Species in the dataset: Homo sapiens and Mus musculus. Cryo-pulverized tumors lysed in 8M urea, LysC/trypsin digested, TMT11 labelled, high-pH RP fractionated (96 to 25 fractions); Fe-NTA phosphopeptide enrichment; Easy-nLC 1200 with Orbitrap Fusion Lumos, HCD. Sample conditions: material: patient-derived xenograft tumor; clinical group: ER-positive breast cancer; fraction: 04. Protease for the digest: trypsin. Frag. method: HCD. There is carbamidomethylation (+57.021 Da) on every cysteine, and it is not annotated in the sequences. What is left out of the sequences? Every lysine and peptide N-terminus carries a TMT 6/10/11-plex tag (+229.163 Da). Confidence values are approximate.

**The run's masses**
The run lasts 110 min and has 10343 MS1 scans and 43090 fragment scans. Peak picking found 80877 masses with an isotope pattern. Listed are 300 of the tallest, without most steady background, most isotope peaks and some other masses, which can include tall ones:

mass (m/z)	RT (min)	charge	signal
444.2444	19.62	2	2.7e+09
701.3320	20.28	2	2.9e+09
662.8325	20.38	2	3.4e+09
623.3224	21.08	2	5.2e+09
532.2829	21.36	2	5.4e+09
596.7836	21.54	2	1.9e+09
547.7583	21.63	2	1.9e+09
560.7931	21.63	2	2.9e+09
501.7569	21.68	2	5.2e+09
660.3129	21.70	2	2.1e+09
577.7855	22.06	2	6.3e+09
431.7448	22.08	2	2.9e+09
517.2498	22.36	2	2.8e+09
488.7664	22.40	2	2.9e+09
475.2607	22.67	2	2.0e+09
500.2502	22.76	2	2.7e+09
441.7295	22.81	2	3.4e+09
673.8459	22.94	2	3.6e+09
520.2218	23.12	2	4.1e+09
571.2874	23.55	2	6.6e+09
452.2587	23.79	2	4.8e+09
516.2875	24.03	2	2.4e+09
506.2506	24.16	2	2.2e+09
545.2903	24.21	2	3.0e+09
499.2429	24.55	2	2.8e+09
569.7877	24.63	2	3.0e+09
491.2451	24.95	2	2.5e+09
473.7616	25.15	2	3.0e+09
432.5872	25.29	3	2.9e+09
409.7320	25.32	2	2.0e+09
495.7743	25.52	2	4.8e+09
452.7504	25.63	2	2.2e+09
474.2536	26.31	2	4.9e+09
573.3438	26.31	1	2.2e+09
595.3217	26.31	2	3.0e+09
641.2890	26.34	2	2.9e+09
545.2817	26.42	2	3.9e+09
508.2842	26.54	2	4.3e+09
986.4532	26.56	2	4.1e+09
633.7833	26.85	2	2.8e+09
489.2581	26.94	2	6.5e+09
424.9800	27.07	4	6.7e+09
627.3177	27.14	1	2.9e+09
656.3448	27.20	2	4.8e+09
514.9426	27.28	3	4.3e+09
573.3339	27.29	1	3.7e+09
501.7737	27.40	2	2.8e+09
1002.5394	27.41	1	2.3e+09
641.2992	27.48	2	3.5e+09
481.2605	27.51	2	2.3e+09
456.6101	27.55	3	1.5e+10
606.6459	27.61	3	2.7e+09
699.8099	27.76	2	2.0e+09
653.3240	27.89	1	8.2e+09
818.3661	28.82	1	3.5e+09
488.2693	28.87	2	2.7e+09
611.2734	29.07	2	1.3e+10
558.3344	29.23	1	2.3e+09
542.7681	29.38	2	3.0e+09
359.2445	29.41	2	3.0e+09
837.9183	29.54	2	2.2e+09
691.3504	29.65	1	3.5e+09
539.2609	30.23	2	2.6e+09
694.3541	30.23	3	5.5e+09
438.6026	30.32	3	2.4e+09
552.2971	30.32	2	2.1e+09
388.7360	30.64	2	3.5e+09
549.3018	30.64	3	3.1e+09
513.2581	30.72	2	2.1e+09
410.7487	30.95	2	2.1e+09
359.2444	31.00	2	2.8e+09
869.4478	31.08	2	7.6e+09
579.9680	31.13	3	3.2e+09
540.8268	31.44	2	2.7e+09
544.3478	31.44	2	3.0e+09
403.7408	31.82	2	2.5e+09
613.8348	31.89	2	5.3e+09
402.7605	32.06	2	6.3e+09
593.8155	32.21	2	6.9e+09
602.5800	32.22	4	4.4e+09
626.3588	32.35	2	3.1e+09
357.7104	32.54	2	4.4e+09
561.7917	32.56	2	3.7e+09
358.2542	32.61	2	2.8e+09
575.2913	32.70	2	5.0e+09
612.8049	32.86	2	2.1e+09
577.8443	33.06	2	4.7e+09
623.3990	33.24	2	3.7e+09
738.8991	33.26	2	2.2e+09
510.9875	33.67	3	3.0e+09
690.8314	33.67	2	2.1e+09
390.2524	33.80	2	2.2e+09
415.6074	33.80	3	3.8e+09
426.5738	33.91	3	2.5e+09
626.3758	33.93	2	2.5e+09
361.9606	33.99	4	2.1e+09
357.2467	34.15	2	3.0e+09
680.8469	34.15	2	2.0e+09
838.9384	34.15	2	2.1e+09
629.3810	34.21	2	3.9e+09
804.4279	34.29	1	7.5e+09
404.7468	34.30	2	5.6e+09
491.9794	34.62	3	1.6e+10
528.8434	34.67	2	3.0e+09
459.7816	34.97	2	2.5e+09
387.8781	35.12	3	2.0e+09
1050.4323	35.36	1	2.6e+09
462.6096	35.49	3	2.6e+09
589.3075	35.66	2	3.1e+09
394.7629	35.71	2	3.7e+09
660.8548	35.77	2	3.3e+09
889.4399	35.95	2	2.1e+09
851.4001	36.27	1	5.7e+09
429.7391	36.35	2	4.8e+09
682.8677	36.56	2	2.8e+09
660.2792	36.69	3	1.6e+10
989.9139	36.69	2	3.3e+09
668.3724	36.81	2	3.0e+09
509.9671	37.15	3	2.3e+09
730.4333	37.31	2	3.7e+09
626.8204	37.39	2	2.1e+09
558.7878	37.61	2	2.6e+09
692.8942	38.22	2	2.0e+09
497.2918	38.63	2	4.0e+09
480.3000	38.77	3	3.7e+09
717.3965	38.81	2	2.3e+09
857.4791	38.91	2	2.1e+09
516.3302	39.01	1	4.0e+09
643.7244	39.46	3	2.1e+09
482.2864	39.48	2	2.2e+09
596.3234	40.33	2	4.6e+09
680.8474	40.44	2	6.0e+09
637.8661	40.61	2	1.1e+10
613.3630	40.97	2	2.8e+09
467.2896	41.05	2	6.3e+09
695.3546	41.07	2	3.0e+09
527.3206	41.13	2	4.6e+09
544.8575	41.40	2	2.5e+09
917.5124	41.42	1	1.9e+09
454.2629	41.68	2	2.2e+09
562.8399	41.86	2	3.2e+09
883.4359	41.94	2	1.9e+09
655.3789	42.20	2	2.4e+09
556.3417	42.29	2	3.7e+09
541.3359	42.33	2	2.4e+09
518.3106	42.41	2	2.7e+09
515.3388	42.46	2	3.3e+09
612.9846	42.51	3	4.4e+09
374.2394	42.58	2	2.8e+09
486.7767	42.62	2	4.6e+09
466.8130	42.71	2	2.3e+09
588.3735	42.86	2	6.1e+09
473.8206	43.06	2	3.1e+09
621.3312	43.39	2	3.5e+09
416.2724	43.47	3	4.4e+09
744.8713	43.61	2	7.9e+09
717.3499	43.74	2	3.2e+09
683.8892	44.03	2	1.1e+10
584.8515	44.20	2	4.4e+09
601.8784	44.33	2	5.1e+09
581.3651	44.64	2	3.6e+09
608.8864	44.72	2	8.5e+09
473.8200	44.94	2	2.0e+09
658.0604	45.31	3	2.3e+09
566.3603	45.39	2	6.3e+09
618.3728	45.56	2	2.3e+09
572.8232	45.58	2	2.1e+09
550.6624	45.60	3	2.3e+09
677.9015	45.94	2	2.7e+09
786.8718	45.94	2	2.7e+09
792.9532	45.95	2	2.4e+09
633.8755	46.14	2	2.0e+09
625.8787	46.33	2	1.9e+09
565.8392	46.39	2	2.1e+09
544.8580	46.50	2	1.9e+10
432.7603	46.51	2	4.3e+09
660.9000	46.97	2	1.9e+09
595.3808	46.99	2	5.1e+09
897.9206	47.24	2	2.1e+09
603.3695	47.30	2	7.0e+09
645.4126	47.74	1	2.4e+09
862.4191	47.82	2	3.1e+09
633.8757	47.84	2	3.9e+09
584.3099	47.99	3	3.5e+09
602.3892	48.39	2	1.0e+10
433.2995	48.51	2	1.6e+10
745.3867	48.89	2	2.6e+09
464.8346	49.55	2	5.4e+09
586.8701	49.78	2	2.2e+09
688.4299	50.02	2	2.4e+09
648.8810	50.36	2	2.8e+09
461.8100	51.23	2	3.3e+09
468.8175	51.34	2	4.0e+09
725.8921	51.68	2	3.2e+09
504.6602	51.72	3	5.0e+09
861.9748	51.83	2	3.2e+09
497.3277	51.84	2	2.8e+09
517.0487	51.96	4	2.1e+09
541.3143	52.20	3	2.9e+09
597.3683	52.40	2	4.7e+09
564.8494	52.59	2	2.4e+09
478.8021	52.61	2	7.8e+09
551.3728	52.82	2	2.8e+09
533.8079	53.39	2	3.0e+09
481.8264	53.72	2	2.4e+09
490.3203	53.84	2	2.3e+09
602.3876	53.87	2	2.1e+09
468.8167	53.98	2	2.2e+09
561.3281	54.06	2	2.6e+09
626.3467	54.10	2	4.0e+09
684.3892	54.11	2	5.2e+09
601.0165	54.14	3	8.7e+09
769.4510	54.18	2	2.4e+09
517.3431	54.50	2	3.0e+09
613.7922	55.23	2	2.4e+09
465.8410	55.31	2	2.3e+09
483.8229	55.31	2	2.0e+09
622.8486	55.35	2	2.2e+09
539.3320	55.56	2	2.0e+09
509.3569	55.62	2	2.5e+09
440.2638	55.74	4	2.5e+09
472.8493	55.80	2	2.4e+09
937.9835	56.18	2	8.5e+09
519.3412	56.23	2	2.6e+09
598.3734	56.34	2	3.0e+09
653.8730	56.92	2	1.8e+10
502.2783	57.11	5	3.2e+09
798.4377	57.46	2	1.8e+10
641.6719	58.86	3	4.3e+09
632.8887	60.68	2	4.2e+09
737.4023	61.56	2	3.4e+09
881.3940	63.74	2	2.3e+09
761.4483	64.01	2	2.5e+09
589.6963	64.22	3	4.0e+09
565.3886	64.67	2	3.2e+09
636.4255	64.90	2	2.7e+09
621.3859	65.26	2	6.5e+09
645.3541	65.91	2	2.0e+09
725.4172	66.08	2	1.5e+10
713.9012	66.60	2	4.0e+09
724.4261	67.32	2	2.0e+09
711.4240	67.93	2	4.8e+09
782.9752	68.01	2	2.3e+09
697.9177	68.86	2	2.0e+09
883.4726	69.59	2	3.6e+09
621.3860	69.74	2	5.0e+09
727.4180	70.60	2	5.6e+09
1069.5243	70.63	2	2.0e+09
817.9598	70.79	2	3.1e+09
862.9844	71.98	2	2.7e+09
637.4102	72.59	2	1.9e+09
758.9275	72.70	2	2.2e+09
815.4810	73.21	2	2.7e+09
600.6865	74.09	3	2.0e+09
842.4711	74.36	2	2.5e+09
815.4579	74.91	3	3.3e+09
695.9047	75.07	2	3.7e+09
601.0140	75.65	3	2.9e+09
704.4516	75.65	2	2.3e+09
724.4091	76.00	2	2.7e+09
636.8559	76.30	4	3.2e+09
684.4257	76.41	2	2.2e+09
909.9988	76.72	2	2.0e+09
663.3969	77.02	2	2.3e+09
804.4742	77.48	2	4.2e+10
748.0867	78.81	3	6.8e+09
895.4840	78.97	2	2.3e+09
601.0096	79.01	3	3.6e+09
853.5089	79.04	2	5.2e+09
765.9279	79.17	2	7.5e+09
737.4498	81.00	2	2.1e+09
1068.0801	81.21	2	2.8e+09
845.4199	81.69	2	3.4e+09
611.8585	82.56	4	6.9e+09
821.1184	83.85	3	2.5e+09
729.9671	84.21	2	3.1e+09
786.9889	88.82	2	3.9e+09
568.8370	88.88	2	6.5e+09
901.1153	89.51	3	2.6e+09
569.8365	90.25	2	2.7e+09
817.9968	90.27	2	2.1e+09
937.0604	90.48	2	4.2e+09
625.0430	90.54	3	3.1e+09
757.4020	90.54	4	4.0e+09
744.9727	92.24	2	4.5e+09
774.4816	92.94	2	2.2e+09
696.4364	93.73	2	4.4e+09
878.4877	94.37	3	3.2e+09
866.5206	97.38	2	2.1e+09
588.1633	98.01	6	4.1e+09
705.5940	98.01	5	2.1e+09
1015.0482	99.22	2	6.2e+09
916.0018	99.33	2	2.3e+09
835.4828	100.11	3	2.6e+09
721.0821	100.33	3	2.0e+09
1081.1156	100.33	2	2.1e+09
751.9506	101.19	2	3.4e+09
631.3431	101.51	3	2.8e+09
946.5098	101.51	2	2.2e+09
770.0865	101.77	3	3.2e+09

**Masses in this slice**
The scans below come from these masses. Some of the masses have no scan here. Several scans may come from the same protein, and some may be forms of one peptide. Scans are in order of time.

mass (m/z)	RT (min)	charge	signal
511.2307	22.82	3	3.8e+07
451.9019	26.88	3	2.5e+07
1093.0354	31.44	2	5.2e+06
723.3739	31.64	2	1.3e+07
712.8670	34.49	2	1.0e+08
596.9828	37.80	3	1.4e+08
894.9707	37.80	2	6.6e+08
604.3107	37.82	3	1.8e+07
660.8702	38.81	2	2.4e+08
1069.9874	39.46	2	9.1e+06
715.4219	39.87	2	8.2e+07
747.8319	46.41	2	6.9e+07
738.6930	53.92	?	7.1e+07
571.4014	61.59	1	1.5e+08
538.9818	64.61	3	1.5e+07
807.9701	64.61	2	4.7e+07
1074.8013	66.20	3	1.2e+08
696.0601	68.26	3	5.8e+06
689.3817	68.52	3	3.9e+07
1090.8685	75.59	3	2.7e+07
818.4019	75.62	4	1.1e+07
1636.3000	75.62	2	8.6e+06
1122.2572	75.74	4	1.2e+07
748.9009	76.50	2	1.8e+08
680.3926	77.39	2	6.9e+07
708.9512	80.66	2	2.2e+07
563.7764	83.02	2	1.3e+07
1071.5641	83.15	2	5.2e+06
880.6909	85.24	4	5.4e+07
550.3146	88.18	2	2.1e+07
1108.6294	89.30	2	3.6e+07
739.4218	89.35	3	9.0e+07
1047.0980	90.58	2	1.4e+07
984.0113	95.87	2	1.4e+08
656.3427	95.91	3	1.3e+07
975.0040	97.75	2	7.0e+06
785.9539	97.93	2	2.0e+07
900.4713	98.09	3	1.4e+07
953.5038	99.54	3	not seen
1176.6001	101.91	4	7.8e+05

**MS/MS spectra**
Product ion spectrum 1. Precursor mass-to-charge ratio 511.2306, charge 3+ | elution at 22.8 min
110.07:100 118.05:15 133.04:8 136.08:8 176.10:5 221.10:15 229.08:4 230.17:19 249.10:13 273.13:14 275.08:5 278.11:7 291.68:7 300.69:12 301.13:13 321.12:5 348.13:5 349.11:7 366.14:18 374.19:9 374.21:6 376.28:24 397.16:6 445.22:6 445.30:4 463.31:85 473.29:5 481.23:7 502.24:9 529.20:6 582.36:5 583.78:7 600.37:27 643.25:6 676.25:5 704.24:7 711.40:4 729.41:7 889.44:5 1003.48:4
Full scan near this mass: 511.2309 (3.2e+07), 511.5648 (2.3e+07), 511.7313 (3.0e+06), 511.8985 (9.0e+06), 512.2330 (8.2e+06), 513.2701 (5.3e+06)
Interpretation: none found

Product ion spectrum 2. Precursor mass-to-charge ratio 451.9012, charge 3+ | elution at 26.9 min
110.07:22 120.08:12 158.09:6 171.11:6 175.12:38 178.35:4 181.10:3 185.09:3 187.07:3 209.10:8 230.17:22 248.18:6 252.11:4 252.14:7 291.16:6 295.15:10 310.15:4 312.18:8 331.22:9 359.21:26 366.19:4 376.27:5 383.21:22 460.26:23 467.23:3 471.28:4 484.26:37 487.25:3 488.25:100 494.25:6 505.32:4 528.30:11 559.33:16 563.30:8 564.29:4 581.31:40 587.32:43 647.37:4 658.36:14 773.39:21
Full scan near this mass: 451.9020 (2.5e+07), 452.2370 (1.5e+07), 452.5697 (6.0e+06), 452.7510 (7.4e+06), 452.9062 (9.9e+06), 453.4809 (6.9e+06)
Interpretation: EEVADPTAHR (confident)
From: KN motif and ankyrin repeat domain-containing protein 2 (KANK2, Q63ZY3, Homo sapiens)
Labelled peaks: 110.07 is imm H | 158.09 is y1-NH3 | 171.11 is int. VA | 175.12 is y1 | 187.07 is int. AD | 209.10 is int. AH | 230.17 is intact tag | 291.16 is y5(2+) | 295.15 is y2-NH3 | 310.15 is int. TAH | 312.18 is y2 | 331.22 is a1 | 359.21 is b1 | 366.19 is y3-NH3 | 383.21 is y3 | 460.26 is a2 | 467.23 is y4-NH3 | 484.26 is y4 | 488.25 is b2 | 559.33 is a3 | 563.30 is y5-H2O | 564.29 is y5-NH3 | 581.31 is y5 | 587.32 is b3 | 658.36 is b4 | 773.39 is b5

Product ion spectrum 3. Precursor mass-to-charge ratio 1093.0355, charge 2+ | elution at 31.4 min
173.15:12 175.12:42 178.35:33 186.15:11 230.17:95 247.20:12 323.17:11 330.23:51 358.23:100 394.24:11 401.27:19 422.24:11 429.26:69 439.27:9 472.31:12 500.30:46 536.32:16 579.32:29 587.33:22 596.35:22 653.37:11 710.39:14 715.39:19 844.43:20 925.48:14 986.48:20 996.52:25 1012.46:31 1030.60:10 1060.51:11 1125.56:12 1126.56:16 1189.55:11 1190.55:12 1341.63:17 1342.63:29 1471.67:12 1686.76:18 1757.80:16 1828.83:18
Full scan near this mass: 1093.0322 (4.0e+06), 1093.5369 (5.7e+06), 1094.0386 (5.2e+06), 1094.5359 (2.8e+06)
Interpretation: QAASQESEEAGGTGGPPAGVR (confident)
From: KN motif and ankyrin repeat domain-containing protein 2 (KANK2, Q63ZY3, Homo sapiens)
Labelled peaks: 175.12 is y1 | 230.17 is intact tag | 323.17 is int. GPPA | 330.23 is a1 | 358.23 is b1 | 401.27 is a2 | 422.24 is int. PPAGV | 429.26 is b2 | 472.31 is a3 | 500.30 is b3 | 579.32 is y6-NH3 | 587.33 is b4 | 596.35 is y6 | 653.37 is y7 | 710.39 is y8 | 715.39 is b5 | 844.43 is b6 | 925.48 is y11 | 996.52 is y12 | 1060.51 is b8 | 1125.56 is y13 | 1126.56 is y13 isotope | 1189.55 is b9 | 1190.55 is b9 isotope | 1341.63 is y15 | 1686.76 is b16

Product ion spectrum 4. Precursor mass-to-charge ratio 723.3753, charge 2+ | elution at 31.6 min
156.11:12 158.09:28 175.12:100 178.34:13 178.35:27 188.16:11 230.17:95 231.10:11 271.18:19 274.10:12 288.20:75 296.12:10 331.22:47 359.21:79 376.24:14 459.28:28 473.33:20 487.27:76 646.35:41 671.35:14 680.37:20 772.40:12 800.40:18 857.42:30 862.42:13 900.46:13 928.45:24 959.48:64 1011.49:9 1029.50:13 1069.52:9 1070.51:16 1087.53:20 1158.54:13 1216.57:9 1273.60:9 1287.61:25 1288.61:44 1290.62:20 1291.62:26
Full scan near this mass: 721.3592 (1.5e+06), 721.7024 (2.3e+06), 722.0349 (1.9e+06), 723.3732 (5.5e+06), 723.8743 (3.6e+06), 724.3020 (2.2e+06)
Interpretation: EQPSEGATELR (confident)
From: Ras-responsive element-binding protein 1 (RREB1, Q92766, Homo sapiens)
Labelled peaks: 158.09 is y1-NH3 | 175.12 is y1 | 230.17 is intact tag | 231.10 is int. TE | 271.18 is y2-NH3 | 274.10 is int. SEG | 288.20 is y2 | 331.22 is a1 | 359.21 is b1 | 459.28 is a2 | 487.27 is b2 | 646.35 is y6 | 671.35 is b4 | 772.40 is a5 | 800.40 is b5 | 857.42 is b6 | 862.42 is y8 | 900.46 is a7 | 928.45 is b7 | 959.48 is y9 | 1011.49 is b8-H2O | 1029.50 is b8 | 1069.52 is y10-H2O | 1070.51 is y10-NH3 | 1087.53 is y10 | 1158.54 is b9

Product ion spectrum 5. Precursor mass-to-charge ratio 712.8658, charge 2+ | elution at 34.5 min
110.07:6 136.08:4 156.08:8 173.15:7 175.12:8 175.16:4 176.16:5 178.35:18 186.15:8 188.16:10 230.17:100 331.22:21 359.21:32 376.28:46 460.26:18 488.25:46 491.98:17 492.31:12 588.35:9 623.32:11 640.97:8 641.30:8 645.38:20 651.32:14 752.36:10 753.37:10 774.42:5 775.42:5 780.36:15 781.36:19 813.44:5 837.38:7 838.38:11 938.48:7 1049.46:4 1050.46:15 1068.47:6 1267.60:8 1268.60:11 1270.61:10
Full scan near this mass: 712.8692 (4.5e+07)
Interpretation: EEGYEPDK (possible); EEYGEPDK (possible)
These differ by one swap of neighbours.
From: Microtubule-associated protein 1B (Map1b, P14873, Mus musculus), if the peptide is right
Labelled peaks for the leading candidate: 136.08 is imm Y | 230.17 is intact tag | 331.22 is a1 | 359.21 is b1 | 376.28 is y1 | 460.26 is a2 | 488.25 is b2 | 588.35 is y3 | 837.38 is b5 | 1049.46 is b7

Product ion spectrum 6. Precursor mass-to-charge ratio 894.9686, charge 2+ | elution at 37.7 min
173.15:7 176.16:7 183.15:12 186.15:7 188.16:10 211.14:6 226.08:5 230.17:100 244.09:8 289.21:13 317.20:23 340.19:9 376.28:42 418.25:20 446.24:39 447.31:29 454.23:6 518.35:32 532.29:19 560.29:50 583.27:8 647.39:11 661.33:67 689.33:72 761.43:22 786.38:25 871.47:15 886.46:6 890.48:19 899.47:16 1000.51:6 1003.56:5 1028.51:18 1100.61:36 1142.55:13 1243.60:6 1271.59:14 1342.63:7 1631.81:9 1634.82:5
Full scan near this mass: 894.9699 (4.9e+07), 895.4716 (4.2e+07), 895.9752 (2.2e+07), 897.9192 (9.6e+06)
Interpretation: SENEPIENEAAK (confident)
From: Succinate--CoA ligase [GDP-forming] subunit beta, mitochondrial (SUCLG2, Q96I99, Homo sapiens)
Labelled peaks: 183.15 is int. PI-CO | 211.14 is int. PI | 226.08 is int. EN-H2O | 230.17 is intact tag | 244.09 is int. EN | 289.21 is a1 | 317.20 is b1 | 340.19 is int. EPI | 376.28 is y1 | 418.25 is a2 | 446.24 is b2 | 447.31 is y2 | 454.23 is int. NEPI | 518.35 is y3 | 532.29 is a3 | 560.29 is b3 | 583.27 is int. PIENE | 647.39 is y4 | 661.33 is a4 | 689.33 is b4 | 761.43 is y5 | 786.38 is b5 | 871.47 is a6 | 886.46 is prec-NH3(2+) | 890.48 is y6 | 899.47 is b6 | 1000.51 is a7 | 1003.56 is y7 | 1028.51 is b7 | 1100.61 is y8 | 1142.55 is b8 | 1243.60 is a9 | 1271.59 is b9 | 1342.63 is b10

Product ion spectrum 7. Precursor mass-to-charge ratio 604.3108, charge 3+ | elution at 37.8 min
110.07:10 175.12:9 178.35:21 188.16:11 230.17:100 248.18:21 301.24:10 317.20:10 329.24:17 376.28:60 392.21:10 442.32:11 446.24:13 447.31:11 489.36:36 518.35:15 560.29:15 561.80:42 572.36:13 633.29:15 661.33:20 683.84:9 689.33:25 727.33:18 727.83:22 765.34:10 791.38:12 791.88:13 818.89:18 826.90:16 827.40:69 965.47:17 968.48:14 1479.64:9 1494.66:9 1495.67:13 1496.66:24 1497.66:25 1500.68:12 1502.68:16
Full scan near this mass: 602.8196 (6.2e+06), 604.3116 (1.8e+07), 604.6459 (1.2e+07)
Against scan 6, the neutral mass is about 21.99 Da heavier. Shared peaks include that scan's b1, b2, b3, b4, y1, y2 and y3.
Interpretation: SENEPIENEAAK plus a sodium ion in place of a proton (+21.982 Da), site not determined (probable)
From: Succinate--CoA ligase [GDP-forming] subunit beta, mitochondrial (SUCLG2, Q96I99, Homo sapiens)
Labelled peaks: 230.17 is intact tag | 317.20 is b1 | 376.28 is y1 | 446.24 is b2 | 447.31 is y2 | 518.35 is y3 | 560.29 is b3 | 561.80 is y8(2+) | 661.33 is a4 | 689.33 is b4

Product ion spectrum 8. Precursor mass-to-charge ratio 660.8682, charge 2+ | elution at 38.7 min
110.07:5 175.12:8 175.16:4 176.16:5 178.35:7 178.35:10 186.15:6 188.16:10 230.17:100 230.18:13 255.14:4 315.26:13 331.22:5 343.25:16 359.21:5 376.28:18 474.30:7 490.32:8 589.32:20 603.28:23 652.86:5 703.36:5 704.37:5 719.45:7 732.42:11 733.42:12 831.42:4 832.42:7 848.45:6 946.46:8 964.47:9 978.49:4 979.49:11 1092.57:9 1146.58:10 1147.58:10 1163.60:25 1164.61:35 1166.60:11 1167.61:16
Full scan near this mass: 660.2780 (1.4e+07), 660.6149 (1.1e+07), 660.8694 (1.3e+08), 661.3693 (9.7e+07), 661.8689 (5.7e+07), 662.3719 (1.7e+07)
Interpretation: LMDNQNK (confident)
From: Cadherin-1 (CDH1, P12830, Homo sapiens)
Labelled peaks: 230.17 is intact tag | 315.26 is a1 | 343.25 is b1 | 376.28 is y1 | 474.30 is b2 | 490.32 is y2 | 589.32 is b3 | 703.36 is b4 | 732.42 is y4 | 831.42 is b5 | 978.49 is y6

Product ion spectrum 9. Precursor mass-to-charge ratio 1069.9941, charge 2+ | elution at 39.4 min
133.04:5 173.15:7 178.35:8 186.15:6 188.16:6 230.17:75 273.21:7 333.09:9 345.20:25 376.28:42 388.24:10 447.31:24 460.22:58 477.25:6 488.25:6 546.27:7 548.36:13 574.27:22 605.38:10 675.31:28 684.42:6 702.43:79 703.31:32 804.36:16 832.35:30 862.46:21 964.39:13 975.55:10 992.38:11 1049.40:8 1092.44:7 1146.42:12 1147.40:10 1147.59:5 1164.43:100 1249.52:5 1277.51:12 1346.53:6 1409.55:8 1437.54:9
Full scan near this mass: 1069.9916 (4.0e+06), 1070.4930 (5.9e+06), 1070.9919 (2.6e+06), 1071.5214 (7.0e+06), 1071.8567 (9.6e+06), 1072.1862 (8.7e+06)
Interpretation: DDNEECGDICPGTAK (probable)
From: Insulin receptor (INSR, P06213, Homo sapiens)
Labelled peaks: 133.04 is imm C(cam) | 230.17 is intact tag | 333.09 is int. CGD | 345.20 is b1 | 376.28 is y1 | 447.31 is y2 | 460.22 is b2 | 546.27 is a3 | 548.36 is y3 | 574.27 is b3 | 605.38 is y4 | 675.31 is a4 | 684.42 is y5-H2O | 702.43 is y5 | 703.31 is b4 | 804.36 is a5 | 832.35 is b5 | 862.46 is y6 | 964.39 is a6 | 975.55 is y7 | 992.38 is b6 | 1049.40 is b7 | 1146.42 is b8-H2O | 1147.40 is b8-NH3 | 1147.59 is y9 | 1164.43 is b8 | 1249.52 is a9 | 1277.51 is b9 | 1409.55 is a10 | 1437.54 is b10

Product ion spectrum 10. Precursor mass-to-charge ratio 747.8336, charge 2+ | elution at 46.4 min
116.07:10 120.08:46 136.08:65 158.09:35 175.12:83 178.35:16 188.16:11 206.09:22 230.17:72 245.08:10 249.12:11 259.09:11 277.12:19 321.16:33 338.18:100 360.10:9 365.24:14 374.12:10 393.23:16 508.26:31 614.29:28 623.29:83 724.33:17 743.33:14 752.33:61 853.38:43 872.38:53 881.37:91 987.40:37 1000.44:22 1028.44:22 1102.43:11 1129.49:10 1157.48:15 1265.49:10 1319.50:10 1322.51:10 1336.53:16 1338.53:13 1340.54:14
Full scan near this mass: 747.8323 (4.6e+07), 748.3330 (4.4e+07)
Interpretation: YDDEEFEYR (confident)
From: Cyclin-dependent kinases regulatory subunit 1 (CKS1B, P61024, Homo sapiens)
Labelled peaks: 120.08 is imm F | 136.08 is imm Y | 158.09 is y1-NH3 | 175.12 is y1 | 230.17 is intact tag | 245.08 is int. DE | 249.12 is int. EF-CO | 259.09 is int. EE | 277.12 is int. EF | 321.16 is y2-NH3 | 338.18 is y2 | 360.10 is int. DDE | 365.24 is a1 | 374.12 is int. DEE | 393.23 is b1 | 508.26 is b2 | 614.29 is y4 | 623.29 is b3 | 724.33 is a4 | 743.33 is y5 | 752.33 is b4 | 853.38 is a5 | 872.38 is y6 | 881.37 is b5 | 987.40 is y7 | 1000.44 is a6 | 1028.44 is b6 | 1102.43 is y8 | 1129.49 is a7 | 1157.48 is b7

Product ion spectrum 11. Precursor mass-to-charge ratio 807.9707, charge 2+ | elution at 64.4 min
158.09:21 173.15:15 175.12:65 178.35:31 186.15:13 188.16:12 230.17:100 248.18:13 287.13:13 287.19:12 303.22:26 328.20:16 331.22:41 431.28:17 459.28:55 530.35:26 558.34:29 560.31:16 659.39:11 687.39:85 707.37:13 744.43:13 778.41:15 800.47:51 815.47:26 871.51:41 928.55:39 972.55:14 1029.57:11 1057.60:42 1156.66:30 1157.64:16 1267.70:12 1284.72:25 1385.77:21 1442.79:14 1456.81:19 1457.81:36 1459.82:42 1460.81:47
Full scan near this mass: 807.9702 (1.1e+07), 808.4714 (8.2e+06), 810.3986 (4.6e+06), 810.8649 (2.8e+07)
Interpretation: TQVELATGQLGLR (confident)
From: DDB1- and CUL4-associated factor 11 (DCAF11, Q8TEB1, Homo sapiens)
Labelled peaks: 158.09 is y1-NH3 | 175.12 is y1 | 230.17 is intact tag | 287.13 is int. TGQ | 303.22 is a1 | 328.20 is y3-NH3 | 331.22 is b1 | 431.28 is a2 | 459.28 is b2 | 530.35 is a3 | 558.34 is b3 | 659.39 is a4 | 687.39 is b4 | 744.43 is y7 | 800.47 is b5 | 815.47 is y8 | 871.51 is b6 | 928.55 is y9 | 972.55 is b7 | 1029.57 is b8 | 1057.60 is y10 | 1156.66 is y11 | 1157.64 is b9 | 1267.70 is y12-NH3 | 1284.72 is y12

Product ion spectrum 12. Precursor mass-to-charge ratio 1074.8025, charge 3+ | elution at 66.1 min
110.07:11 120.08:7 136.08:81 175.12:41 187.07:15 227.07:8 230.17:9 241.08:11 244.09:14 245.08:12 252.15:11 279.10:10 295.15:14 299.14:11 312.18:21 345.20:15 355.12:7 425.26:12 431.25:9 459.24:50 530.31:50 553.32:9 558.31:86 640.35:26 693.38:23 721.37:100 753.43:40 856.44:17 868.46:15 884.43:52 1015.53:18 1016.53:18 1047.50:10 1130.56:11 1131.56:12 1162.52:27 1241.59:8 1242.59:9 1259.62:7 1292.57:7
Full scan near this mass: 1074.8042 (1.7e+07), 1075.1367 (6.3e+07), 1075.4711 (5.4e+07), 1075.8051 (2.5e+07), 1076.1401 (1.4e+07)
Interpretation: DNVYYYDEEGGGEEDQDFDLSQLHR (confident)
From: Cadherin-1 (CDH1, P12830, Homo sapiens)
Labelled peaks: 110.07 is imm H | 120.08 is imm F | 136.08 is imm Y | 175.12 is y1 | 187.07 is int. EG | 227.07 is int. DE-H2O | 230.17 is intact tag | 244.09 is int. DQ | 245.08 is int. DE | 279.10 is int. YD | 295.15 is y2-NH3 | 312.18 is y2 | 345.20 is b1 | 425.26 is y3 | 431.25 is a2 | 459.24 is b2 | 530.31 is a3 | 553.32 is y4 | 558.31 is b3 | 640.35 is y5 | 693.38 is a4 | 721.37 is b4 | 753.43 is y6 | 856.44 is a5 | 868.46 is y7 | 884.43 is b5 | 1015.53 is y8 | 1016.53 is y8 isotope | 1047.50 is b6 | 1130.56 is y9 | 1131.56 is y9 isotope | 1162.52 is b7 | 1241.59 is y10-NH3 | 1242.59 is y10-NH3 isotope

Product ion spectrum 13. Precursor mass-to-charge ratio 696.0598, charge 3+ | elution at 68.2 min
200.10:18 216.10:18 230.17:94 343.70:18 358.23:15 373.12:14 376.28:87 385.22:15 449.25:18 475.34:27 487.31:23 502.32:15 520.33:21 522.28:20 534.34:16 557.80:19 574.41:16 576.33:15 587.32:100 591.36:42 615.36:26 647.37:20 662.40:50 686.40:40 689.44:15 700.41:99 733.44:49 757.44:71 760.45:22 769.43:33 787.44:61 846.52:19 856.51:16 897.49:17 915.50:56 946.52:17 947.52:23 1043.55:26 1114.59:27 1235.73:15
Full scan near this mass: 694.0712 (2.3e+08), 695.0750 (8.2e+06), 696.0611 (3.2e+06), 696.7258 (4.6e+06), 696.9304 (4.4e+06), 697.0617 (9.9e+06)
Interpretation: VAGSAAAVAVNPCDVVK (confident)
From: Mitochondrial glutamate carrier 1 (SLC25A22, Q9H936, Homo sapiens)
Labelled peaks: 216.10 is int. AGS | 230.17 is intact tag | 373.12 is int. PCD | 376.28 is y1 | 475.34 is y2 | 574.41 is y3 | 615.36 is b5 | 686.40 is b6 | 689.44 is y4 | 757.44 is b7 | 856.51 is b8 | 946.52 is y6

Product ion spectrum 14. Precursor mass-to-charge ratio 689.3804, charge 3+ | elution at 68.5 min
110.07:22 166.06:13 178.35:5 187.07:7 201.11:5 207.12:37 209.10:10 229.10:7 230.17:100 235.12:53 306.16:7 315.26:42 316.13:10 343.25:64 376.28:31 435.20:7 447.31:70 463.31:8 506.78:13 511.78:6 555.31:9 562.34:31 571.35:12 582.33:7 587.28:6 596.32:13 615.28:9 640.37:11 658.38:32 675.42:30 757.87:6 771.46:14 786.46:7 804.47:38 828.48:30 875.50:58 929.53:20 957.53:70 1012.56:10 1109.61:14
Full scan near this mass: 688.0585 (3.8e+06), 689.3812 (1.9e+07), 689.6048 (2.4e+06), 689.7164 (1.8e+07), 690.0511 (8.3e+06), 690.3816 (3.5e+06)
Interpretation: IPMSLGEPHAELDAK (confident)
From: PIH1 domain-containing protein 1 (PIH1D1, Q9NWS0, Homo sapiens)
Labelled peaks: 110.07 is imm H | 187.07 is int. GE | 201.11 is int. PM-CO | 207.12 is int. PH-CO | 209.10 is int. HA | 229.10 is int. PM | 230.17 is intact tag | 235.12 is int. PH | 306.16 is int. PHA | 315.26 is a1 | 316.13 is int. PMS | 343.25 is b1 | 376.28 is y1 | 435.20 is int. EPHA | 447.31 is y2 | 506.78 is y7(2+) | 555.31 is y8(2+) | 562.34 is y3 | 571.35 is b3 | 596.32 is b9(2+) | 615.28 is int. PMSLGE | 640.37 is b4-H2O | 658.38 is b4 | 675.42 is y4 | 771.46 is b5 | 786.46 is y5-H2O | 804.47 is y5 | 828.48 is b6 | 875.50 is y6 | 929.53 is a7 | 957.53 is b7 | 1012.56 is y7 | 1109.61 is y8

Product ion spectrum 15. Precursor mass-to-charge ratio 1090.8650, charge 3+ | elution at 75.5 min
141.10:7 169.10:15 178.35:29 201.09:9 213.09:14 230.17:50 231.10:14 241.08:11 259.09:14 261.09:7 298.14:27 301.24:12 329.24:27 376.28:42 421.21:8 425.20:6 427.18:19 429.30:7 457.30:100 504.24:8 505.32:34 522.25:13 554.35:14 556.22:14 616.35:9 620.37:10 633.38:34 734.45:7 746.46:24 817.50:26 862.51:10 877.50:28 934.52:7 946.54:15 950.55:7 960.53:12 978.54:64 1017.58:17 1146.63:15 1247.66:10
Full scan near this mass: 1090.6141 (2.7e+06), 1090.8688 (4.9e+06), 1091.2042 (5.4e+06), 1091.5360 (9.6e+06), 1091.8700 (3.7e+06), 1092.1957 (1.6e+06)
Interpretation: VQPPPETPAEEEMETETEAEALQEK (confident)
From: Proline-, glutamic acid- and leucine-rich protein 1 (PELP1, Q8IZL8, Homo sapiens)
Labelled peaks: 141.10 is int. PA-CO | 169.10 is int. PA | 201.09 is int. AE | 213.09 is int. ET-H2O | 230.17 is intact tag | 231.10 is int. ET | 241.08 is int. EE-H2O | 259.09 is int. EE | 261.09 is int. EM | 298.14 is int. PAE | 301.24 is a1 | 329.24 is b1 | 376.28 is y1 | 421.21 is int. PPPE | 425.20 is int. PPET | 427.18 is int. PAEE | 429.30 is a2 | 457.30 is b2 | 505.32 is y2 | 522.25 is int. PPPET | 554.35 is b3 | 556.22 is int. PAEEE | 616.35 is y3-NH3 | 633.38 is y3 | 746.46 is y4 | 817.50 is y5 | 877.50 is b6 | 946.54 is y6 | 950.55 is a7 | 960.53 is b7-H2O | 978.54 is b7 | 1017.58 is y7 | 1146.63 is b9 | 1247.66 is y9

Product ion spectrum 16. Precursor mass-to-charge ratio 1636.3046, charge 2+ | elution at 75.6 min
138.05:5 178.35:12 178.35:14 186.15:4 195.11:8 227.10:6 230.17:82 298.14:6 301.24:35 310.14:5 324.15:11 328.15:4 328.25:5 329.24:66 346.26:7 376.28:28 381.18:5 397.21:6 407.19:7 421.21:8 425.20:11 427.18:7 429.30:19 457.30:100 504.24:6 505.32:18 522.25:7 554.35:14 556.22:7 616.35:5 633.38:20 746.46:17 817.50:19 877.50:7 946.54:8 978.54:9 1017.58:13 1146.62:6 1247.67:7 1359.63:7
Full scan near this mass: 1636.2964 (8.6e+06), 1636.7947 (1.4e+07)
Interpretation: VQPPPETPAEEEMETETEAEALQEK selected as M+1 (confident)
From: Proline-, glutamic acid- and leucine-rich protein 1 (PELP1, Q8IZL8, Homo sapiens)
Labelled peaks: 195.11 is int. PP | 227.10 is int. PE | 230.17 is intact tag | 298.14 is int. PAE | 301.24 is a1 | 310.14 is int. PET-H2O | 324.15 is int. PPE | 328.15 is int. PET | 329.24 is b1 | 376.28 is y1 | 421.21 is int. PPPE | 425.20 is int. PPET | 427.18 is int. PAEE | 429.30 is a2 | 457.30 is b2 | 505.32 is y2 | 522.25 is int. PPPET | 554.35 is b3 | 556.22 is int. PAEEE | 616.35 is y3-NH3 | 633.38 is y3 | 746.46 is y4 | 817.50 is y5 | 877.50 is b6 | 946.54 is y6 | 978.54 is b7 | 1017.58 is y7 | 1247.67 is y9

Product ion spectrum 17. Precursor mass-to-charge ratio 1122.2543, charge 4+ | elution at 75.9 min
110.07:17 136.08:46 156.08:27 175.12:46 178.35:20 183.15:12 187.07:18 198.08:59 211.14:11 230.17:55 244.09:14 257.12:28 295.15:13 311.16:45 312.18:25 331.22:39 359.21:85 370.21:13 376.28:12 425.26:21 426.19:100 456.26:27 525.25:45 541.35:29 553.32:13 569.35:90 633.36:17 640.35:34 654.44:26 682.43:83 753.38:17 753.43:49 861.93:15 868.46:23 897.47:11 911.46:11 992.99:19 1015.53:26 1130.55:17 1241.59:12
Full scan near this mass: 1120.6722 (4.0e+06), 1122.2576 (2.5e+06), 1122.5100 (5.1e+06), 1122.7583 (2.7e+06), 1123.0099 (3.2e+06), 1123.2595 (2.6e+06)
Interpretation: EPLLPPEDDTRDN[Deamidated]VYYYDEEGGGEEDQDFDLSQLHR (unlikely)
From: Cadherin-1 (CDH1, P12830, Homo sapiens), if the peptide is right
Labelled peaks: 110.07 is imm H | 136.08 is imm Y | 175.12 is y1 | 183.15 is int. PL-CO | 187.07 is int. EG | 211.14 is int. PL | 230.17 is intact tag | 244.09 is int. DQ | 295.15 is y2-NH3 | 312.18 is y2 | 331.22 is a1 | 359.21 is b1 | 425.26 is y3 | 456.26 is b2 | 541.35 is a3 | 553.32 is y4 | 569.35 is b3 | 640.35 is y5 | 654.44 is a4 | 682.43 is b4 | 753.43 is y6 | 861.93 is b13(2+) | 868.46 is y7 | 911.46 is b14(2+) | 992.99 is b15(2+) | 1015.53 is y8 | 1130.55 is y9 | 1241.59 is y10-NH3

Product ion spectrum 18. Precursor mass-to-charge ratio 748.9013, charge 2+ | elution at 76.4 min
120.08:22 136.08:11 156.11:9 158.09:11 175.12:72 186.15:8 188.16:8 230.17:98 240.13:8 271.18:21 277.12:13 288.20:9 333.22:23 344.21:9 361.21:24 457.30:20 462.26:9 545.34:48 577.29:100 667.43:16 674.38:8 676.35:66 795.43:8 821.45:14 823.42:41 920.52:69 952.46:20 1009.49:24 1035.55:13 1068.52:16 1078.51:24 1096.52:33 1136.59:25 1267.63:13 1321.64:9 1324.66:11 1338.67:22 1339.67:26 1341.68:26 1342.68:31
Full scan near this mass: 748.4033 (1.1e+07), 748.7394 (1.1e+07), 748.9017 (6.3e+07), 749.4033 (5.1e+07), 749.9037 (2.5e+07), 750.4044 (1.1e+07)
Interpretation: MTDVFEGSIIR (confident)
From: Exosome RNA helicase MTR4 (MTREX, P42285, Homo sapiens)
Labelled peaks: 120.08 is imm F | 158.09 is y1-NH3 | 175.12 is y1 | 230.17 is intact tag | 271.18 is y2-NH3 | 277.12 is int. FE | 288.20 is y2 | 333.22 is a1 | 361.21 is b1 | 462.26 is b2 | 545.34 is y5 | 577.29 is b3 | 674.38 is y6 | 676.35 is b4 | 795.43 is a5 | 821.45 is y7 | 823.42 is b5 | 920.52 is y8 | 952.46 is b6 | 1009.49 is b7 | 1035.55 is y9 | 1068.52 is a8 | 1078.51 is b8-H2O | 1096.52 is b8 | 1136.59 is y10

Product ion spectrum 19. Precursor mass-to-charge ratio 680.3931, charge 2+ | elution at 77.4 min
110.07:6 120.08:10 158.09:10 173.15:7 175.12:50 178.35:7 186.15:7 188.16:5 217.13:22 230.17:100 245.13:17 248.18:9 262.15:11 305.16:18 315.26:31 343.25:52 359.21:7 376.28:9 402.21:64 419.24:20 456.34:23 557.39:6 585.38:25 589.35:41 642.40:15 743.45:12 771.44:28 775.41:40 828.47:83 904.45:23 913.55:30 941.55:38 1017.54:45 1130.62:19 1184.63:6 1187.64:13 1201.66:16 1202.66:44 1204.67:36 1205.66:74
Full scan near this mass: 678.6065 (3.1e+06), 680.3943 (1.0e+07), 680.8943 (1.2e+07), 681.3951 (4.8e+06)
Interpretation: LLEGEGLPFR (confident)
From: Proto-oncogene tyrosine-protein kinase receptor Ret (RET, P07949, Homo sapiens)
Labelled peaks: 120.08 is imm F | 158.09 is y1-NH3 | 175.12 is y1 | 217.13 is int. PF-CO | 230.17 is intact tag | 245.13 is int. PF | 305.16 is y2-NH3 | 315.26 is a1 | 343.25 is b1 | 402.21 is y3-NH3 | 419.24 is y3 | 456.34 is b2 | 557.39 is a3 | 585.38 is b3 | 589.35 is y5 | 642.40 is b4 | 743.45 is a5 | 771.44 is b5 | 775.41 is y7 | 828.47 is b6 | 904.45 is y8 | 913.55 is a7 | 941.55 is b7 | 1017.54 is y9

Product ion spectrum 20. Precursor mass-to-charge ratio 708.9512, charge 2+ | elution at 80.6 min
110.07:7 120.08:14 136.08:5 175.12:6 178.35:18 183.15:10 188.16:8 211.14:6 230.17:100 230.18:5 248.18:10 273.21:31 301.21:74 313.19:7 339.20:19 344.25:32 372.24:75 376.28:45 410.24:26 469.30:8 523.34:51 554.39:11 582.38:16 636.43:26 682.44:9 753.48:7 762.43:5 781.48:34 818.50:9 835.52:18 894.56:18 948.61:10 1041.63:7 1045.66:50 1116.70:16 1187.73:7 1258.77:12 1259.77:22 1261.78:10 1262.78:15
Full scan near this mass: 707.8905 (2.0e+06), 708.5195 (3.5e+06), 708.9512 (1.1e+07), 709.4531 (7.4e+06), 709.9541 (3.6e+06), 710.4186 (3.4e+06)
Interpretation: AAPLQAIFK (confident)
From: Ras-responsive element-binding protein 1 (RREB1, Q92766, Homo sapiens)
Labelled peaks: 120.08 is imm F | 183.15 is int. PL-CO | 211.14 is int. PL | 230.17 is intact tag | 273.21 is a1 | 301.21 is b1 | 313.19 is int. LQA | 339.20 is int. PLQ | 344.25 is a2 | 372.24 is b2 | 376.28 is y1 | 410.24 is int. APLQ | 469.30 is b3 | 523.34 is y2 | 554.39 is a4 | 582.38 is b4 | 636.43 is y3 | 753.48 is a6 | 781.48 is b6 | 818.50 is y5-NH3 | 835.52 is y5 | 894.56 is b7 | 948.61 is y6 | 1041.63 is b8 | 1045.66 is y7 | 1116.70 is y8

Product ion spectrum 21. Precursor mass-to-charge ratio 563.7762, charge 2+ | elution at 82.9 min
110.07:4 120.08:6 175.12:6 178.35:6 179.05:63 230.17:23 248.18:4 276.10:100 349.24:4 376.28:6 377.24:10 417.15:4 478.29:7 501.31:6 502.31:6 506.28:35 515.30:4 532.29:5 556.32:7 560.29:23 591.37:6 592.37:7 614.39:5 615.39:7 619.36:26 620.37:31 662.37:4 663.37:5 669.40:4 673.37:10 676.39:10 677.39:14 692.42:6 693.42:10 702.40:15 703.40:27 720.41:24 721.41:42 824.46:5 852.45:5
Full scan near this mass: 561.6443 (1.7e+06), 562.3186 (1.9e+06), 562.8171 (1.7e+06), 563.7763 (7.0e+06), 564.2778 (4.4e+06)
Interpretation: FELTMPC (confident)
From: Phenylalanine--tRNA ligase beta subunit (FARSB, Q9NSD9, Homo sapiens)
Labelled peaks: 120.08 is imm F | 179.05 is y1 | 230.17 is intact tag | 276.10 is y2 | 349.24 is a1 | 377.24 is b1 | 478.29 is a2 | 506.28 is b2 | 591.37 is a3 | 619.36 is b3 | 692.42 is a4 | 702.40 is b4-H2O | 720.41 is b4

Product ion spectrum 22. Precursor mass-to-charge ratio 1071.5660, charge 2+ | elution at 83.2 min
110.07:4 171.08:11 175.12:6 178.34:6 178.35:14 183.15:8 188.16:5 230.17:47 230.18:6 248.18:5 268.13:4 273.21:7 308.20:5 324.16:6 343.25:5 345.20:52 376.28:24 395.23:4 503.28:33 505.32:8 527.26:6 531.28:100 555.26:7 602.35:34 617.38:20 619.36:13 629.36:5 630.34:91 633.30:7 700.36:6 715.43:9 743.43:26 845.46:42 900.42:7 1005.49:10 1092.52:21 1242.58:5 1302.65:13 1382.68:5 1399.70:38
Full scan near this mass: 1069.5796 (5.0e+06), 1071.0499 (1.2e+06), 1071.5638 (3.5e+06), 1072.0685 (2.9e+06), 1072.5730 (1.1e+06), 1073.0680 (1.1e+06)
Interpretation: DWVIPPISCPENEK (confident)
From: Cadherin-1 (CDH1, P12830, Homo sapiens)
Labelled peaks: 230.17 is intact tag | 308.20 is int. IPP | 345.20 is b1 | 376.28 is y1 | 395.23 is int. PPIS | 503.28 is a2 | 505.32 is y2 | 531.28 is b2 | 555.26 is int. PPISC | 602.35 is a3 | 619.36 is y3 | 630.34 is b3 | 700.36 is y10(2+) | 715.43 is a4 | 743.43 is b4 | 845.46 is y5 | 1005.49 is y6 | 1092.52 is y7 | 1302.65 is y9 | 1382.68 is y10-NH3 | 1399.70 is y10

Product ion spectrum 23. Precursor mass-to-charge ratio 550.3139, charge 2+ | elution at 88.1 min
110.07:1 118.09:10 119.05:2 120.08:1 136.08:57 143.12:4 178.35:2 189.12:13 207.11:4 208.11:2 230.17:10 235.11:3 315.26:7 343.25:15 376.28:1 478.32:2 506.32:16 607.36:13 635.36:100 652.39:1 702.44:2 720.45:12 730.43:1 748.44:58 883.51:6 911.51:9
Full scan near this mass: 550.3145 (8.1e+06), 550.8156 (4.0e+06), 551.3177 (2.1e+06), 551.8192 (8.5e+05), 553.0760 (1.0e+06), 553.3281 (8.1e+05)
Interpretation: IYELYAV (confident)
From: Transmembrane protein 11, mitochondrial (TMEM11, P17152, Homo sapiens)
Labelled peaks: 118.09 is y1 | 136.08 is imm Y | 189.12 is y2 | 207.11 is int. YA-CO | 230.17 is intact tag | 235.11 is int. YA | 315.26 is a1 | 343.25 is b1 | 478.32 is a2 | 506.32 is b2 | 607.36 is a3 | 635.36 is b3 | 720.45 is a4 | 730.43 is b4-H2O | 748.44 is b4 | 883.51 is a5 | 911.51 is b5

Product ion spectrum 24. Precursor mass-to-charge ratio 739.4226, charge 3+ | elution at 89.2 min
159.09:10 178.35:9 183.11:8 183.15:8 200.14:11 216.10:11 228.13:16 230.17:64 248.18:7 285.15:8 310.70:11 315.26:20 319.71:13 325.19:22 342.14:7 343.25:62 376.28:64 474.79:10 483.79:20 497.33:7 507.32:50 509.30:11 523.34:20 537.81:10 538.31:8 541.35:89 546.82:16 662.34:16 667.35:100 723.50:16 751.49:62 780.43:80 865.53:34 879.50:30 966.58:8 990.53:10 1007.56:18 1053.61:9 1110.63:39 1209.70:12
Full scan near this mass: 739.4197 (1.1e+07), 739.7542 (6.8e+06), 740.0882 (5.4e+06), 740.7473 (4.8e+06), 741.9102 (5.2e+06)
Interpretation: IPTPLNTSGVQVICMK (confident)
From: AP-2 complex subunit mu (AP2M1, Q96CW1, Homo sapiens)
Labelled peaks: 200.14 is int. LN-CO | 216.10 is int. NT | 228.13 is int. LN | 230.17 is intact tag | 285.15 is int. GVQ | 315.26 is a1 | 325.19 is int. PLN | 343.25 is b1 | 376.28 is y1 | 507.32 is y2 | 523.34 is b3-H2O | 541.35 is b3 | 667.35 is y3 | 723.50 is a5 | 751.49 is b5 | 780.43 is y4 | 865.53 is b6 | 879.50 is y5 | 966.58 is b7 | 990.53 is y6-NH3 | 1007.56 is y6 | 1053.61 is b8 | 1110.63 is b9 | 1209.70 is b10

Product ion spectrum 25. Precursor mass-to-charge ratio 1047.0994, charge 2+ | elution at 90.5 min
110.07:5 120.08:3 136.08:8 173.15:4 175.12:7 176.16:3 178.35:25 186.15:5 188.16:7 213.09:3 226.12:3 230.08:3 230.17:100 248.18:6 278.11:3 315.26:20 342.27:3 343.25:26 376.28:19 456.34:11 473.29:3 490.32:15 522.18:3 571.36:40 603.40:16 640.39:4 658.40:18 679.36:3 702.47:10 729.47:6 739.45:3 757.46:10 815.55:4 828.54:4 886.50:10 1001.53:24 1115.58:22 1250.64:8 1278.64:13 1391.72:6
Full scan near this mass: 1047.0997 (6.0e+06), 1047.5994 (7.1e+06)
Interpretation: ILDSVEDNYIVLNK (confident)
From: Insulin receptor (INSR, P06213, Homo sapiens)
Labelled peaks: 136.08 is imm Y | 230.08 is int. DN | 230.17 is intact tag | 278.11 is int. NY | 315.26 is a1 | 343.25 is b1 | 376.28 is y1 | 456.34 is b2 | 473.29 is y2-NH3 | 490.32 is y2 | 522.18 is int. EDNY | 571.36 is b3 | 603.40 is y3 | 640.39 is b4-H2O | 658.40 is b4 | 702.47 is y4 | 729.47 is a5 | 739.45 is b5-H2O | 757.46 is b5 | 815.55 is y5 | 886.50 is b6 | 1001.53 is b7 | 1115.58 is b8 | 1250.64 is a9 | 1278.64 is b9 | 1391.72 is b10

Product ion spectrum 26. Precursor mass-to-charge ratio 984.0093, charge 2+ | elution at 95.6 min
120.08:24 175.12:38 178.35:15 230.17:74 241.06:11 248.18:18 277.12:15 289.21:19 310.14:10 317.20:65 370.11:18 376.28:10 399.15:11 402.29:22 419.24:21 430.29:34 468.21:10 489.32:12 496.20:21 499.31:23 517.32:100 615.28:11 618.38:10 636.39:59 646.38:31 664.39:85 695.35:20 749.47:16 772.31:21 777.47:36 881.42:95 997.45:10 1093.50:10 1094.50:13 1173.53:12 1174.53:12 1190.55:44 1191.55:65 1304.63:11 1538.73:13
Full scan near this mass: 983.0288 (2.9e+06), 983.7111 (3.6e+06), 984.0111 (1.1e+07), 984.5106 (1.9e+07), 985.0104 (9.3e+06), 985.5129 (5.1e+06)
Interpretation: SISFIPPDGEFELMR (confident)
From: AP-2 complex subunit mu (AP2M1, Q96CW1, Homo sapiens)
Labelled peaks: 120.08 is imm F | 175.12 is y1 | 230.17 is intact tag | 277.12 is int. EF | 289.21 is a1 | 310.14 is int. PPD | 317.20 is b1 | 399.15 is int. PDGE | 402.29 is a2 | 419.24 is y3 | 430.29 is b2 | 489.32 is a3 | 496.20 is int. PPDGE | 499.31 is b3-H2O | 517.32 is b3 | 636.39 is a4 | 646.38 is b4-H2O | 664.39 is b4 | 695.35 is y5 | 749.47 is a5 | 777.47 is b5 | 881.42 is y7 | 1093.50 is y9 | 1094.50 is y9 isotope | 1173.53 is y10-NH3 | 1174.53 is y10-NH3 isotope | 1190.55 is y10 | 1191.55 is y10 isotope

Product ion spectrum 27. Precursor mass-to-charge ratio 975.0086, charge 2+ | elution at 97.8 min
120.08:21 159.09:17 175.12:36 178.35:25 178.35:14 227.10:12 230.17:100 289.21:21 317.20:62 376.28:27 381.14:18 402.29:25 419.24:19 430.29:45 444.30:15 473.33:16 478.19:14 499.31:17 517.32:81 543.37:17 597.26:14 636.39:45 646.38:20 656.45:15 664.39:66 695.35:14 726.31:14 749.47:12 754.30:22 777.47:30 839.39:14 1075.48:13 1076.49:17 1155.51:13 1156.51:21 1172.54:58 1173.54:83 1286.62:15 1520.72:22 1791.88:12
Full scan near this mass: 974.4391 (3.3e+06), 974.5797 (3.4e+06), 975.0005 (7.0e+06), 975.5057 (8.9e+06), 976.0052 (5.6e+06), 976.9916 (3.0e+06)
Against scan 26, the neutral mass is about 18.00 Da lighter. Recurring here: that scan's b1, b2, b3, b4, b5, y1, y3 and y5. Moved by the same mass: scan 26's y9 to 1075.48, y10 to 1172.54.
Interpretation: SISFIPPD[Dehydrated]GEFELMR (likely); SISFIPPDGE[Dehydrated]FELMR (unlikely)
The site of the modification is ambiguous.
From: AP-2 complex subunit mu (AP2M1, Q96CW1, Homo sapiens)
Labelled peaks for the leading candidate: 120.08 is imm F | 175.12 is y1 | 230.17 is intact tag | 289.21 is a1 | 317.20 is b1 | 381.14 is int. PD[Dehydrated]GE | 402.29 is a2 | 419.24 is y3 | 430.29 is b2 | 478.19 is int. PPD[Dehydrated]GE | 499.31 is b3-H2O | 517.32 is b3 | 636.39 is a4 | 646.38 is b4-H2O | 664.39 is b4 | 695.35 is y5 | 749.47 is a5 | 777.47 is b5 | 1075.48 is y9 | 1155.51 is y10-NH3 | 1172.54 is y10 | 1173.54 is y10 isotope

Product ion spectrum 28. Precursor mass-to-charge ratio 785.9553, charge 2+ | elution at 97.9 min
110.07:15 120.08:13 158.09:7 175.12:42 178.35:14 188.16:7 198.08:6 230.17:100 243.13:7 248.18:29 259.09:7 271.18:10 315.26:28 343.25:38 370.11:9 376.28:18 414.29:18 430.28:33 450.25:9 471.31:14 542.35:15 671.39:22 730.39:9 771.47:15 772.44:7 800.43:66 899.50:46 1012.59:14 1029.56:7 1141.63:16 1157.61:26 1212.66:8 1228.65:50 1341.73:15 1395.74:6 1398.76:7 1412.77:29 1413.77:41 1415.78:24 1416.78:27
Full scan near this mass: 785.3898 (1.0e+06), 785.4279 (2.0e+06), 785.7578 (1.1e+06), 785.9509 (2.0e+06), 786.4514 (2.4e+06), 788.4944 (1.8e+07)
Interpretation: LAGAEEVLEAALR (confident)
From: Diacylglycerol kinase theta (DGKQ, P52824, Homo sapiens)
Labelled peaks: 158.09 is y1-NH3 | 175.12 is y1 | 230.17 is intact tag | 243.13 is int. LE | 259.09 is int. EE | 271.18 is y2-NH3 | 315.26 is a1 | 343.25 is b1 | 414.29 is b2 | 430.28 is y4 | 471.31 is b3 | 542.35 is b4 | 671.39 is b5 | 771.47 is y7 | 772.44 is a6 | 800.43 is b6 | 899.50 is b7 | 1012.59 is b8 | 1029.56 is y9 | 1141.63 is b9 | 1157.61 is y11 | 1212.66 is b10 | 1228.65 is y12

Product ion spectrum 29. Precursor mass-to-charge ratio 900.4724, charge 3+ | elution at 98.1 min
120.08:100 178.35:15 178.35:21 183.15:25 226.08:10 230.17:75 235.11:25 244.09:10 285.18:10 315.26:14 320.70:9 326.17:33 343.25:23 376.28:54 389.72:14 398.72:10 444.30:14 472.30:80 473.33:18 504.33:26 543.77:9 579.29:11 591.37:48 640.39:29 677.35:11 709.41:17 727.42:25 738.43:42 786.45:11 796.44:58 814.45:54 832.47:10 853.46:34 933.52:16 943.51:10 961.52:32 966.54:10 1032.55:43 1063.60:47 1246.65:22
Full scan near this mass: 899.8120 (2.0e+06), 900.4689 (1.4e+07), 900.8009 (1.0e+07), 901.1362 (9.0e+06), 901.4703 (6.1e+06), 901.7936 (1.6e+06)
Interpretation: LEPASSFAVDFNEPLDFSQK (confident)
From: Ras-responsive element-binding protein 1 (RREB1, Q92766, Homo sapiens)
Labelled peaks: 120.08 is imm F | 226.08 is int. NE-H2O | 230.17 is intact tag | 235.11 is int. SF | 244.09 is int. NE | 315.26 is a1 | 326.17 is int. PLD | 343.25 is b1 | 376.28 is y1 | 444.30 is a2 | 472.30 is b2 | 504.33 is y2 | 591.37 is y3 | 640.39 is b4 | 709.41 is b5-H2O | 727.42 is b5 | 738.43 is y4 | 786.45 is a6 | 796.44 is b6-H2O | 814.45 is b6 | 853.46 is y5 | 933.52 is a7 | 943.51 is b7-H2O | 961.52 is b7 | 966.54 is y6 | 1032.55 is b8 | 1063.60 is y7 | 1246.65 is b10

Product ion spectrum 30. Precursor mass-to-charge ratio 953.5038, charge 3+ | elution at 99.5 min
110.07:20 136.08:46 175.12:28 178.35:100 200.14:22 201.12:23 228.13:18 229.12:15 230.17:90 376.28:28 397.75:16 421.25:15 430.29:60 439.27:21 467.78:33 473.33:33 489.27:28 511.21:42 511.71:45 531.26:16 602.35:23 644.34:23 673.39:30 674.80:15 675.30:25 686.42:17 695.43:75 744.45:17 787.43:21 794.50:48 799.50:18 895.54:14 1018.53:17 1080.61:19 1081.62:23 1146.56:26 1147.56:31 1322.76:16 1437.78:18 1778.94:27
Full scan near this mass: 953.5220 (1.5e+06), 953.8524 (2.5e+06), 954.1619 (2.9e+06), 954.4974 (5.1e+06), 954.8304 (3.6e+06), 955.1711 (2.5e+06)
Interpretation: no peptide assigned

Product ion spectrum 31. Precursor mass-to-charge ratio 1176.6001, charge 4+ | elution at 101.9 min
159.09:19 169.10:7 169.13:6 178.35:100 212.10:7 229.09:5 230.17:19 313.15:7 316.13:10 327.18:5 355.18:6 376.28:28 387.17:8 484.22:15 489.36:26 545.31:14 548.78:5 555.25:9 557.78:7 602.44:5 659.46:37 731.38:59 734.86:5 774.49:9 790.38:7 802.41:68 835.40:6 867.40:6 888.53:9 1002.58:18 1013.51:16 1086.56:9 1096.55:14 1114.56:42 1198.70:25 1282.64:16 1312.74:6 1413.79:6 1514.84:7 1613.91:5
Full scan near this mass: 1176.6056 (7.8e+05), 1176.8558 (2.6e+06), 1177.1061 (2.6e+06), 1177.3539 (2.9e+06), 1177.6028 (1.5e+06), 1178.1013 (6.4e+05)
Interpretation: VTDADAPNTPAWEAVYTILNDDGGQFVVTTNPVNNDGILK (probable)
From: Cadherin-1 (CDH1, P12830, Homo sapiens)
Labelled peaks: 159.09 is imm W | 169.10 is int. AP | 212.10 is int. PN | 229.09 is int. NN | 230.17 is intact tag | 313.15 is int. PNT | 316.13 is int. WE | 355.18 is int. PAW | 376.28 is y1 | 387.17 is int. AWE | 484.22 is int. PAWE | 489.36 is y2 | 545.31 is b3 | 555.25 is int. PAWEA | 602.44 is y3 | 659.46 is y4 | 731.38 is b5 | 774.49 is y5 | 802.41 is b6 | 888.53 is y6 | 1002.58 is y7 | 1013.51 is b8 | 1086.56 is a9 | 1096.55 is b9-H2O | 1114.56 is b9 | 1198.70 is y9 | 1282.64 is b11 | 1312.74 is y10 | 1413.79 is y11 | 1514.84 is y12 | 1613.91 is y13

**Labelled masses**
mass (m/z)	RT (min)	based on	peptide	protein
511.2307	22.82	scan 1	no label	-
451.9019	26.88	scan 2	EEVADPTAHR	KANK2
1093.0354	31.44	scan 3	QAASQESEEAGGTGGPPAGVR	KANK2
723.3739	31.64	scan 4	EQPSEGATELR	RREB1
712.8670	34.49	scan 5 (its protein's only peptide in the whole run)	EEGYEPDK (uncertain)	Map1b, if the peptide is right (rests on one peptide)
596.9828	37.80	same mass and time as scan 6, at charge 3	SENEPIENEAAK	SUCLG2
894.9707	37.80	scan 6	SENEPIENEAAK	SUCLG2
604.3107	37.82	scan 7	SENEPIENEAAK and a sodium ion in place of a proton (+21.982 Da), position not fixed by the fragments	SUCLG2
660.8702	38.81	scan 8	LMDNQNK	CDH1
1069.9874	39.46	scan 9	DDNEECGDICPGTAK	INSR
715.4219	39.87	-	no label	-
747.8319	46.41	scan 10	YDDEEFEYR	CKS1B
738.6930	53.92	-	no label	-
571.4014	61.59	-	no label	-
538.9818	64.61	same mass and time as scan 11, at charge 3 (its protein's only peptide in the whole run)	TQVELATGQLGLR	DCAF11 (rests on one peptide)
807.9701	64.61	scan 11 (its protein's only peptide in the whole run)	TQVELATGQLGLR	DCAF11 (rests on one peptide)
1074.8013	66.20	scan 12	DNVYYYDEEGGGEEDQDFDLSQLHR	CDH1
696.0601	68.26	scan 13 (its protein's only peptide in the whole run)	VAGSAAAVAVNPCDVVK	SLC25A22 (rests on one peptide)
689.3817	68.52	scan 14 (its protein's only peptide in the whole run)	IPMSLGEPHAELDAK	PIH1D1 (rests on one peptide)
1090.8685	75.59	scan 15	VQPPPETPAEEEMETETEAEALQEK	PELP1
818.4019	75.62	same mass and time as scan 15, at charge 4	VQPPPETPAEEEMETETEAEALQEK	PELP1
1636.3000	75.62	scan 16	VQPPPETPAEEEMETETEAEALQEK selected as M+1	PELP1
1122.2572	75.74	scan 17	EPLLPPEDDTRDN[Deamidated]VYYYDEEGGGEEDQDFDLSQLHR (only a guess)	CDH1, if the peptide is right
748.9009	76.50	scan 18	MTDVFEGSIIR	MTREX
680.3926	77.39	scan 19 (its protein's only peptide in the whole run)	LLEGEGLPFR	RET (rests on one peptide)
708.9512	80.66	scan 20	AAPLQAIFK	RREB1
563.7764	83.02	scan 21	FELTMPC	FARSB
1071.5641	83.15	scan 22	DWVIPPISCPENEK	CDH1
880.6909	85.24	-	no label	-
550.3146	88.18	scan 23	IYELYAV	TMEM11
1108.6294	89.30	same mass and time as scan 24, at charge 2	IPTPLNTSGVQVICMK	AP2M1
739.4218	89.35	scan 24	IPTPLNTSGVQVICMK	AP2M1
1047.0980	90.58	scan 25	ILDSVEDNYIVLNK	INSR
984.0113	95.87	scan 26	SISFIPPDGEFELMR	AP2M1
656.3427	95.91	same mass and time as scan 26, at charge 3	SISFIPPDGEFELMR	AP2M1
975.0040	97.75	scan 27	SISFIPPD[Dehydrated]GEFELMR (site uncertain)	AP2M1
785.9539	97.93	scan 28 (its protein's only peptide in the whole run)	LAGAEEVLEAALR	DGKQ (rests on one peptide)
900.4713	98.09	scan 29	LEPASSFAVDFNEPLDFSQK	RREB1
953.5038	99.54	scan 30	no label	-
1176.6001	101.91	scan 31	VTDADAPNTPAWEAVYTILNDDGGQFVVTTNPVNNDGILK	CDH1

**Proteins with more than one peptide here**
- Scans 2 and 3: 2 peptides of KN motif and ankyrin repeat domain-containing protein 2 (KANK2, Q63ZY3, Homo sapiens). These scans cover residues 460-480 and 487-496 of its 851 residues.
- Scans 4, 20 and 29: 3 peptides of Ras-responsive element-binding protein 1 (RREB1, Q92766, Homo sapiens). These scans cover residues 494-502, 886-905 and 1293-1303 of its 1687 residues.
- Scans 8, 12, 22 and 31: 4 peptides of Cadherin-1 (CDH1, P12830, Homo sapiens). These scans cover residues 155-168, 398-437, 669-675 and 750-774 of its 882 residues. Scan 17 may belong here too.
- Scans 9 and 25: 2 peptides of Insulin receptor (INSR, P06213, Homo sapiens). These scans cover residues 163-191 of its 1382 residues.
- Scans 24, 26 and 27: 2 peptides of AP-2 complex subunit mu (AP2M1, Q96CW1, Homo sapiens). These scans cover residues 262-276 and 324-339 of its 435 residues.